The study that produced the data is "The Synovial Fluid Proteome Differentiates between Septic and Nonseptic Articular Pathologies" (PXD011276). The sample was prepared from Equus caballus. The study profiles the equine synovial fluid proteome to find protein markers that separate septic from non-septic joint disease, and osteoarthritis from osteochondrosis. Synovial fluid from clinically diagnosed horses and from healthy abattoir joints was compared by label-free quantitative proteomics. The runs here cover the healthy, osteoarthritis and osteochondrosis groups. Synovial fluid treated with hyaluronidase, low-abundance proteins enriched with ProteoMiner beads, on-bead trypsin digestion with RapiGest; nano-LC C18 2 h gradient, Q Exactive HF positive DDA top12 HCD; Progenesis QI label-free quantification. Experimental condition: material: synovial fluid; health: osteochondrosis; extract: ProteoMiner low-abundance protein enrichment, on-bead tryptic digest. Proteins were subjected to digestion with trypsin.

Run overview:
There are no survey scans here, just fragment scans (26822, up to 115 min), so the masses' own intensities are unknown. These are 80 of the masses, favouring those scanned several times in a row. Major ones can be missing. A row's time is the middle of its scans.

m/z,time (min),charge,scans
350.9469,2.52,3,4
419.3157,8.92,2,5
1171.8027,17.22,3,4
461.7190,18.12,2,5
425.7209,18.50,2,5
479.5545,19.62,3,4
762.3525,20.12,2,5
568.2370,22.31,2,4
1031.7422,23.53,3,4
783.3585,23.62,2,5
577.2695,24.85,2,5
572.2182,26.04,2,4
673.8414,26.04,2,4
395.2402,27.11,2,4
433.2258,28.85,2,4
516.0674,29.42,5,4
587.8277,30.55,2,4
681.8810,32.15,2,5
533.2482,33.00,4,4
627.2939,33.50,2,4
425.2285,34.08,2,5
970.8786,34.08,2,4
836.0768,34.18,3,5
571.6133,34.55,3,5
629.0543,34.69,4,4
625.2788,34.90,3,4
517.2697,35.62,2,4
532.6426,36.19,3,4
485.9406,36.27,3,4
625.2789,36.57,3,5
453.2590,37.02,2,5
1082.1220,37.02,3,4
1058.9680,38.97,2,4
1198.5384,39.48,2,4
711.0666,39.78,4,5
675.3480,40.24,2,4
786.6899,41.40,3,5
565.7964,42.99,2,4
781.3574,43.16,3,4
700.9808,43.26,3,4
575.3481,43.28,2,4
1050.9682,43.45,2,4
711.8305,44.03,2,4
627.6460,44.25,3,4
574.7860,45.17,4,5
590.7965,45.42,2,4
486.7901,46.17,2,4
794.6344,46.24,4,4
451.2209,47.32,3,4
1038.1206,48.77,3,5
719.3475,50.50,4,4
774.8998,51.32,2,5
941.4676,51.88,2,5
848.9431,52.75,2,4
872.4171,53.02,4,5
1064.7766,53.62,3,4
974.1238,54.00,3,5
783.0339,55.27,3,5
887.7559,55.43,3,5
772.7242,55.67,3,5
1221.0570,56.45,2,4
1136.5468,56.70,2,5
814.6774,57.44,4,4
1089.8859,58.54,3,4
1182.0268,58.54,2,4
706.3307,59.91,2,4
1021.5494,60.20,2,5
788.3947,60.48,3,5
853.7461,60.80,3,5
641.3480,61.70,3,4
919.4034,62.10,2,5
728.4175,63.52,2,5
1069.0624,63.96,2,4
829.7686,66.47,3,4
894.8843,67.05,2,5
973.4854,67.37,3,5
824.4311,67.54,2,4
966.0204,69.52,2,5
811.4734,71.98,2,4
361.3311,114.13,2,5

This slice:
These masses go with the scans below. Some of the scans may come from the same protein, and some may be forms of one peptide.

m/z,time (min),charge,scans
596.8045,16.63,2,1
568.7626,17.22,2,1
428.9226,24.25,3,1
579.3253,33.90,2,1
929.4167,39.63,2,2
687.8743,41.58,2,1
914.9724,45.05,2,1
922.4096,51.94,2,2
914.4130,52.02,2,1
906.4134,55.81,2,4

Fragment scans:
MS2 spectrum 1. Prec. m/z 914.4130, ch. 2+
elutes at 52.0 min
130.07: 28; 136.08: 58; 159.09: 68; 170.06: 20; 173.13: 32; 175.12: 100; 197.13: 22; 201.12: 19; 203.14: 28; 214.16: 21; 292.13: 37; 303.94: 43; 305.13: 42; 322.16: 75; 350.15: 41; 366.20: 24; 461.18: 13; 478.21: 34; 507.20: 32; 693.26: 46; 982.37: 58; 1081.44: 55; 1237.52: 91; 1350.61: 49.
What each peak is: imm(Y) at 136.08, imm(W) at 159.09, y1 at 175.12, internal YQ at 292.13, a2 at 322.16, b2 at 350.15, b3-17 at 461.18, b3 at 478.21, y4 at 507.20, y6 at 693.26, y8 at 982.37, y9 at 1081.44, y11 at 1237.52, y12 at 1350.61
Shortlist:
  WYQIGVVSW(+15.99)GEGC(+57.02)DR (confidence 75%)
Source protein: Prothrombin (F2, F7BFJ1), if the peptide is right

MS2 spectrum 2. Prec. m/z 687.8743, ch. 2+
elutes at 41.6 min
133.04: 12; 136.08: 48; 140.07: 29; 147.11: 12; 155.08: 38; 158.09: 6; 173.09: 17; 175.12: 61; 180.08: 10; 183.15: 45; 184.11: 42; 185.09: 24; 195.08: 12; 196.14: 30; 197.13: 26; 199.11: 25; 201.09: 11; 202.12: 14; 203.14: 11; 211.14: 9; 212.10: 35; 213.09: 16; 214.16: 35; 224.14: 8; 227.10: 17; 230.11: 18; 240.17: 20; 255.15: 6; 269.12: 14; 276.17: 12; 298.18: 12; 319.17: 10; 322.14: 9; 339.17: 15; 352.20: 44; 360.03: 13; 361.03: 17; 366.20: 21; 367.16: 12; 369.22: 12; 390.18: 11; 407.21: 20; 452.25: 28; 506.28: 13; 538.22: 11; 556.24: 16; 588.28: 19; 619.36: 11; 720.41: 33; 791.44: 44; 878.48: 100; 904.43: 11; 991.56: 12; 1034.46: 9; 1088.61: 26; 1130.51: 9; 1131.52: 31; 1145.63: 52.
What each peak is: internal GP at 155.08, y1-17 at 158.09, internal AT at 173.09, y1 at 175.12, internal PI-28 at 183.15, a2 at 202.12, internal PI at 211.14, b2-18 at 212.10, b2-17 at 213.09, b2 at 230.11, b3-18 at 269.12, y2 at 276.17, internal PIS at 298.18, y6-17^2 at 352.20, b4-17 at 367.16, y3-17 at 390.18, y3 at 407.21, y4 at 506.28, y5 at 619.36, y6 at 720.41, y7 at 791.44, y8 at 878.48, y9 at 991.56, y10 at 1088.61, y11 at 1145.63
Shortlist:
  QTGPISATLVMTR (confidence 99%)
Source protein: Fibulin-5 (FBLN5, A0A3Q2HNH8)

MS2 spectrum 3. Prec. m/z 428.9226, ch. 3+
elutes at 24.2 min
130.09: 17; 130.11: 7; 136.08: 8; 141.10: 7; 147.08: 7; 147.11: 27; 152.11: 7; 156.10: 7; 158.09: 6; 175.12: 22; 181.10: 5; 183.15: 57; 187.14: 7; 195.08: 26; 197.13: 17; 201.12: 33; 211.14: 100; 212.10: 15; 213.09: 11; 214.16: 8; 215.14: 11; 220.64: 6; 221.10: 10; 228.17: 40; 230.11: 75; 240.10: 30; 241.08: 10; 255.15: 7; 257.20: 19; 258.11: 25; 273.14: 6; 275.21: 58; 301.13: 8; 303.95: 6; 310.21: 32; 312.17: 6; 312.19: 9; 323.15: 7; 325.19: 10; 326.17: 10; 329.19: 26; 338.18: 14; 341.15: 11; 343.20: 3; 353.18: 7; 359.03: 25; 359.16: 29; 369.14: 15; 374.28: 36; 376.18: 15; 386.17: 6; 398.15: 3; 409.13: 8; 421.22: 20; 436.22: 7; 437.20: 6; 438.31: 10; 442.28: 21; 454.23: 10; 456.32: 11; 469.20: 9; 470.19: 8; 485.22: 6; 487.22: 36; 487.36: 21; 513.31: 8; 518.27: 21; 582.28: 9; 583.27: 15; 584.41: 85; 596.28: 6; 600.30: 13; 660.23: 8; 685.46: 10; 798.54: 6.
What each peak is: y1-17 at 130.09, y1 at 147.11, b2-18 at 212.10, b2-17 at 213.09, b2 at 230.11, y2-18 at 257.20, y2 at 275.21, internal PLV at 310.21, internal LTP at 312.19, internal QLT-18 at 325.19, b3-18 at 341.15, internal QLT at 343.20, b3 at 359.16, y3 at 374.28, internal QEQ at 386.17, internal PLVK at 438.31, b4-18 at 469.20, b4-17 at 470.19, b4 at 487.22, y4 at 487.36, b5-17 at 583.27, y5 at 584.41, b5 at 600.30, y6 at 685.46, y7 at 798.54
Shortlist:
  TQEQLTPLVKK (confidence 99%)
Source protein: Apolipoprotein A-II (APOA2, P83704)

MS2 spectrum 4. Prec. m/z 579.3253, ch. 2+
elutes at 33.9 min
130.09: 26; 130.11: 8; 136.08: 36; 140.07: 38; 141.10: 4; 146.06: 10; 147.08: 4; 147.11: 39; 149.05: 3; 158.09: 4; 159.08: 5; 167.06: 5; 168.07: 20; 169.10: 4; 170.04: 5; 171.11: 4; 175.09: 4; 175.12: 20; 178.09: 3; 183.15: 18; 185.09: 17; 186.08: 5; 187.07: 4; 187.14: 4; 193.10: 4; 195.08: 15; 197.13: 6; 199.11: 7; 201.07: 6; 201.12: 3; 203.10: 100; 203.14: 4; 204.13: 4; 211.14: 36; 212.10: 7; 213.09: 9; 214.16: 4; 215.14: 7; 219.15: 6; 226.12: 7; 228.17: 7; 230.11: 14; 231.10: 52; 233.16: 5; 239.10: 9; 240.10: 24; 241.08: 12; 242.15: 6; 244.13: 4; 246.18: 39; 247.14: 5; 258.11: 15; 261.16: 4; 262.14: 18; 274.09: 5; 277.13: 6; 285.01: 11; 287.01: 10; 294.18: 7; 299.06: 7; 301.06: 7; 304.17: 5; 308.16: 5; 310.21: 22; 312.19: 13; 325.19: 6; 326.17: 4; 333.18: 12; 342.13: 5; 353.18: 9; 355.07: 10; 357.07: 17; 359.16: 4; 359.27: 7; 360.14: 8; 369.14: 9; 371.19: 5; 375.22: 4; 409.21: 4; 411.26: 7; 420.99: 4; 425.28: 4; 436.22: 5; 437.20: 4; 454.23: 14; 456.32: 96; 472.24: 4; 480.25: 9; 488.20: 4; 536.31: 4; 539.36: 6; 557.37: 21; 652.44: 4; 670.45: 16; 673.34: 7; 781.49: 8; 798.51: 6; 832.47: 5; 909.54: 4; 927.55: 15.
What each peak is: y1-17 at 130.09, y1 at 147.11, a2 at 203.10, b2-18 at 213.09, y2-18 at 228.17, b2 at 231.10, y2 at 246.18, internal LTP-18 at 294.18, internal PLV at 310.21, internal LTP at 312.19, b3-18 at 342.13, internal EQL-18 at 353.18, y3 at 359.27, b3 at 360.14, internal EQL at 371.19, internal TPLV at 411.26, internal LTPL at 425.28, y4 at 456.32, internal EQLT at 472.24, b4 at 488.20, y5-18 at 539.36, y5 at 557.37, y6-18 at 652.44, y6 at 670.45, y7-17 at 781.49, y7 at 798.51, y8-18 at 909.54, y8 at 927.55
Shortlist:
  TQ(+0.98)EQLTPLVK (confidence 99%)
Source protein: Apolipoprotein A-II (APOA2, P83704)

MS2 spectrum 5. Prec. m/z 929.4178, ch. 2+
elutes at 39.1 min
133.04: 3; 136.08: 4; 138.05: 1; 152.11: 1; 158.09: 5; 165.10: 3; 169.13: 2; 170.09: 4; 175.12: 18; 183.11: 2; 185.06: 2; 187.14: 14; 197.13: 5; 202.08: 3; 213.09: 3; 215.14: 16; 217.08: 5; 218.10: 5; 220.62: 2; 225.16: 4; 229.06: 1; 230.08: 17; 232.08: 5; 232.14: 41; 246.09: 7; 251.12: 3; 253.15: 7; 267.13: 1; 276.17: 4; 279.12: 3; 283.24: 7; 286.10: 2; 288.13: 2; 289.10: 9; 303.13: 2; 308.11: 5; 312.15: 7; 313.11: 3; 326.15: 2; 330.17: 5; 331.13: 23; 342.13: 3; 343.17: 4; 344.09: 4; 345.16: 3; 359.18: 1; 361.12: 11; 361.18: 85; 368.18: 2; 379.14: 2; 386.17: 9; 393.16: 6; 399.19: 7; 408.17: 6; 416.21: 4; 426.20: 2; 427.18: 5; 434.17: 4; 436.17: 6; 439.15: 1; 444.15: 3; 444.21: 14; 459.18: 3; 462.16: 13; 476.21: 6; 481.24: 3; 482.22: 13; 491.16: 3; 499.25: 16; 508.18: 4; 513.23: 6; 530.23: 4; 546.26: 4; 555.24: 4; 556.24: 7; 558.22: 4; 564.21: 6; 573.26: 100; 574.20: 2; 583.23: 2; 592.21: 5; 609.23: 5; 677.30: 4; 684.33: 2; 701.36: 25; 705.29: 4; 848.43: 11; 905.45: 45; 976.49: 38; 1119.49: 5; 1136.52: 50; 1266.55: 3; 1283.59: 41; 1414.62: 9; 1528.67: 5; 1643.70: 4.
What each peak is: imm(C(cam)) at 133.04, y1-17 at 158.09, y1 at 175.12, a2 at 187.14, b2-18 at 197.13, internal DN-28 at 202.08, internal PD at 213.09, b2 at 215.14, internal TD at 217.08, internal NM-28 at 218.10, internal DN at 230.08, internal C(+57.02)A at 232.08, y2 at 232.14, internal NM at 246.09, internal MF-28 at 251.12, internal FK at 276.17, internal MF at 279.12, internal C(+57.02)AG at 289.10, internal FC(+57.02) at 308.11, b3-18 at 312.15, internal TDN-18 at 313.11, b3 at 330.17, internal TDN at 331.13, internal PDE at 342.13, y3-18 at 343.17, internal DNM at 361.12, y3 at 361.18, internal FC(+57.02)A at 379.14, internal NMF at 393.16, a4 at 416.21, b4-18 at 426.20, b4-17 at 427.18, internal FC(+57.02)AG at 436.17, internal MFC(+57.02) at 439.15, b4 at 444.21, y4-17 at 459.18, internal TDNM at 462.16, y4 at 476.21, internal DNMF at 508.18, y5-17 at 556.24, b5-17 at 558.22, y5 at 573.26, y6-17 at 684.33, y6 at 701.36, b6-17 at 705.29, y7 at 848.43, y8 at 905.45, y9 at 976.49, y10-17 at 1119.49, y10 at 1136.52, y11-17 at 1266.55, y11 at 1283.59, y12 at 1414.62, y13 at 1528.67, y14 at 1643.70
Shortlist:
  ITDNMFC(+57.02)AGFKPDEGR (confidence 99%)
Source protein: Prothrombin (F2, F7BFJ1)

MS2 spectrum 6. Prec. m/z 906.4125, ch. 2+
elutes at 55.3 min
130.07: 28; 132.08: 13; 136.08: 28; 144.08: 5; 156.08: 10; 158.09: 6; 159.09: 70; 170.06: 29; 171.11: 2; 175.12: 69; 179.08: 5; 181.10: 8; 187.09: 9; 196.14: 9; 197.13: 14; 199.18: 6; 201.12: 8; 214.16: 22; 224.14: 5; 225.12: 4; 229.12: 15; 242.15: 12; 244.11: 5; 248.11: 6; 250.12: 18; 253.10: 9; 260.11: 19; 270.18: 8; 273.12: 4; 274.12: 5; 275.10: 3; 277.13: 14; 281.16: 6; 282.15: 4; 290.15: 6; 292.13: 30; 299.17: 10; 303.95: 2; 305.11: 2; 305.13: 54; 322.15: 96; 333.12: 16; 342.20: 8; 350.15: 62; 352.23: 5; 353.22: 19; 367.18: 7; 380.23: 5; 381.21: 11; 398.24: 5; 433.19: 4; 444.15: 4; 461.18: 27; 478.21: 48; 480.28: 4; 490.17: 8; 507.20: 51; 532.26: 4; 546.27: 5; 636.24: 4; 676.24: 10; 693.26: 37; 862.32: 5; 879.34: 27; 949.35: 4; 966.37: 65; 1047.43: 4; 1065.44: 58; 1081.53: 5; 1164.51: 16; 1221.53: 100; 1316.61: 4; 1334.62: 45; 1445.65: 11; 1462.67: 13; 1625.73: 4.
What each peak is: imm(Y) at 136.08, y1-17 at 158.09, imm(W) at 159.09, internal IG at 171.11, y1 at 175.12, internal QI-28 at 214.16, internal QI at 242.15, internal WG at 244.11, internal IGV at 270.18, y2-17 at 273.12, internal SW at 274.12, y2 at 290.15, internal YQ at 292.13, internal QIG at 299.17, a2 at 322.15, b2 at 350.15, internal QIGV at 398.24, b3-17 at 461.18, b3 at 478.21, y4-17 at 490.17, y4 at 507.20, y5 at 636.24, y6-17 at 676.24, y6 at 693.26, y7-17 at 862.32, y7 at 879.34, y8-17 at 949.35, y8 at 966.37, y9-18 at 1047.43, y9 at 1065.44, y10 at 1164.51, y11 at 1221.53, y12-18 at 1316.61, y12 at 1334.62, y13-17 at 1445.65, y13 at 1462.67, y14 at 1625.73
Shortlist:
  WYQIGVVSWGEGC(+57.02)DR (confidence 99%)
Source protein: Prothrombin (F2, F7BFJ1)

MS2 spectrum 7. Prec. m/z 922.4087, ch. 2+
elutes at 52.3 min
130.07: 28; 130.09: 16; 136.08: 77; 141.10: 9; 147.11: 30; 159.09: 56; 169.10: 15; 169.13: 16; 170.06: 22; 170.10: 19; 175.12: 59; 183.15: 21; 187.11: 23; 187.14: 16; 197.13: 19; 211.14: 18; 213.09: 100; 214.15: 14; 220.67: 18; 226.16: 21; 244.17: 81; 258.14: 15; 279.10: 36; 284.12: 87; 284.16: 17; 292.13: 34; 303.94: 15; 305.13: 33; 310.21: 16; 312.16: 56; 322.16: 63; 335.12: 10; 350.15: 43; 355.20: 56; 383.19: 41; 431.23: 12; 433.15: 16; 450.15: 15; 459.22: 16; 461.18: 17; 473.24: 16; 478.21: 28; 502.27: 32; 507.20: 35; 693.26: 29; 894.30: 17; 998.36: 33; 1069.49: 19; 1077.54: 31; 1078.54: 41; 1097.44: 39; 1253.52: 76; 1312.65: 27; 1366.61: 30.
Against scan 6, the neutral mass is about 31.99 Da heavier. The peaks in common include scan 6's b2, b3, y1, y4 and y6. Shifted by that mass: that scan's y8 to 998.36, y9 to 1097.44, y11 to 1253.52, y12 to 1366.61.
What each peak is: imm(Y) at 136.08, imm(W) at 159.09, y1 at 175.12, a2 at 322.16, b2 at 350.15, y3-17 at 433.15, b3-17 at 461.18, b3 at 478.21, y4 at 507.20, y6 at 693.26, y7-17 at 894.30, y8 at 998.36, y9 at 1097.44, y11 at 1253.52, y12 at 1366.61
Shortlist:
  WYQIGVVSW(+31.99)GEGC(+57.02)DR (confidence 90%)
Source protein: Prothrombin (F2, F7BFJ1)

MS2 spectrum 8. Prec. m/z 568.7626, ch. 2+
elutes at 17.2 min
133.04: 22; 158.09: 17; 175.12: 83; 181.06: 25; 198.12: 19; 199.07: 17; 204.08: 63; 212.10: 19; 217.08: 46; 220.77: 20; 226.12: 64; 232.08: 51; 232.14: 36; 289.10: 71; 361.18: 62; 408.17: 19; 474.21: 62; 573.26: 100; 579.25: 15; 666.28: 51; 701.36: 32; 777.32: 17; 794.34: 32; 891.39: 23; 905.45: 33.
Relative to scan 5, the neutral mass is about 721.31 Da lighter. Shared peaks include that scan's y1, y2, y3, y5, y6 and y8.
What each peak is: a1 at 133.04, y1-17 at 158.09, y1 at 175.12, a2 at 204.08, b2 at 232.08, y2 at 232.14, b3 at 289.10, y3 at 361.18, y5 at 573.26, y6 at 701.36, y8 at 905.45
Shortlist:
  C(+57.02)AGFKPDEGR (confidence 99%)
Source protein: Prothrombin (F2, F7BFJ1)

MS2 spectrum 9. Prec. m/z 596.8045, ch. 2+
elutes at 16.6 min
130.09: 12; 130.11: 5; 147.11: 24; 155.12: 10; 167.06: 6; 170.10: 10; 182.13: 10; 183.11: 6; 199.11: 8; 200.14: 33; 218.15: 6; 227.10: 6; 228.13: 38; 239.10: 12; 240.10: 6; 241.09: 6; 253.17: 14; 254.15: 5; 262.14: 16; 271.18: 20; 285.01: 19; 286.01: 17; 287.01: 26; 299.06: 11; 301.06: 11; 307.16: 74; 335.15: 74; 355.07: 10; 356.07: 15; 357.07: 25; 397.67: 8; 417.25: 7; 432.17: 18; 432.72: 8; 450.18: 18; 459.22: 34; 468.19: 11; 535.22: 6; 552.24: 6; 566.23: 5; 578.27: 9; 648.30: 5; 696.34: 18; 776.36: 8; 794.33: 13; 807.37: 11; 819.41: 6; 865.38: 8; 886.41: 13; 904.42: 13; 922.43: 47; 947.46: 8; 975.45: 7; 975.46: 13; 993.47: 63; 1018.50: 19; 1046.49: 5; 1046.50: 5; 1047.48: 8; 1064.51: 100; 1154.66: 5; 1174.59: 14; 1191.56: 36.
What each peak is: y1-17 at 130.09, y1 at 147.11, b2-18 at 182.13, b2-17 at 183.11, b2 at 200.14, y2 at 218.15, b3-18 at 253.17, b3-17 at 254.15, b3 at 271.18, y4 at 417.25, b5 at 535.22, b6 at 648.30, b7 at 776.36, y7-18 at 807.37, y8-18 at 904.42, y8 at 922.43, a9 at 947.46, b9 at 975.46, y9 at 993.47, a10 at 1018.50, b10 at 1046.49
Shortlist:
  AKAPELQAQAK plus a calcium ion in place of two protons (+37.947 Da), site not determined (confidence 90%)
Source protein: a variant or close relative of Apolipoprotein A-II (APOA2, P83704)

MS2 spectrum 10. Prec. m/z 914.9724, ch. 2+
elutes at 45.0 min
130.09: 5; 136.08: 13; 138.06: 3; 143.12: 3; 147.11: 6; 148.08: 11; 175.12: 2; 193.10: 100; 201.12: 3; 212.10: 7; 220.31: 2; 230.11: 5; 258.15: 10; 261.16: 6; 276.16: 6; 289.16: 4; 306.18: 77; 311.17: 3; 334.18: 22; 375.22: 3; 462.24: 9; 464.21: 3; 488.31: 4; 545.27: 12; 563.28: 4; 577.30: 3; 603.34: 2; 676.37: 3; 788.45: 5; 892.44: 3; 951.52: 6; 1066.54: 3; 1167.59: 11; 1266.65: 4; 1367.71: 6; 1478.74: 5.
What each peak is: y1-17 at 130.09, imm(Y) at 136.08, y1 at 147.11, a1 at 193.10, internal TV at 201.12, internal QT-18 at 212.10, internal QT at 230.11, y2-18 at 258.15, y2 at 276.16, a2 at 306.18, b2 at 334.18, y3 at 375.22, b3 at 462.24, internal DYGK at 464.21, y4 at 488.31, b4-18 at 545.27, b4 at 563.28, y5 at 603.34, y7 at 788.45, y8 at 951.52, y9 at 1066.54, y10 at 1167.59, y12 at 1367.71, y13-17 at 1478.74
Shortlist:
  (+57.02)-YLQTVTDYGKDLVEK (confidence 70%)
Source protein: Apolipoprotein A-II (APOA2, P83704), if the peptide is right

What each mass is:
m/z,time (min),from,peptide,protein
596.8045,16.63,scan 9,"AKAPELQAQAK plus a calcium ion in place of two protons (+37.947 Da), site not determined",a variant or close relative of APOA2
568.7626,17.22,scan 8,C(+57.02)AGFKPDEGR,Prothrombin (F7BFJ1)
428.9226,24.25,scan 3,TQEQLTPLVKK,APOA2
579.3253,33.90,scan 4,TQ(+0.98)EQLTPLVK,APOA2
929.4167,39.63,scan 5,ITDNMFC(+57.02)AGFKPDEGR,Prothrombin (F7BFJ1)
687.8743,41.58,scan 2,QTGPISATLVMTR,FBLN5
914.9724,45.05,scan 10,(+57.02)-YLQTVTDYGKDLVEK (uncertain),"APOA2, if the peptide is right"
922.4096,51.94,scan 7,WYQIGVVSW(+31.99)GEGC(+57.02)DR,Prothrombin (F7BFJ1)
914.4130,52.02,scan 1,WYQIGVVSW(+15.99)GEGC(+57.02)DR (uncertain),"Prothrombin (F7BFJ1), if the peptide is right"
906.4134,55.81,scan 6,WYQIGVVSWGEGC(+57.02)DR,Prothrombin (F7BFJ1)

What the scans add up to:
- Scans 3, 4 and 9: 3 peptides of Apolipoprotein A-II (APOA2, P83704) or of its close relatives. Scan 10 may belong here too.
- Scans 5, 6, 7 and 8: 3 peptides of Prothrombin (F2, F7BFJ1). These scans cover residues 544-559 and 582-596 of its 622 residues. Scan 1 may belong here too.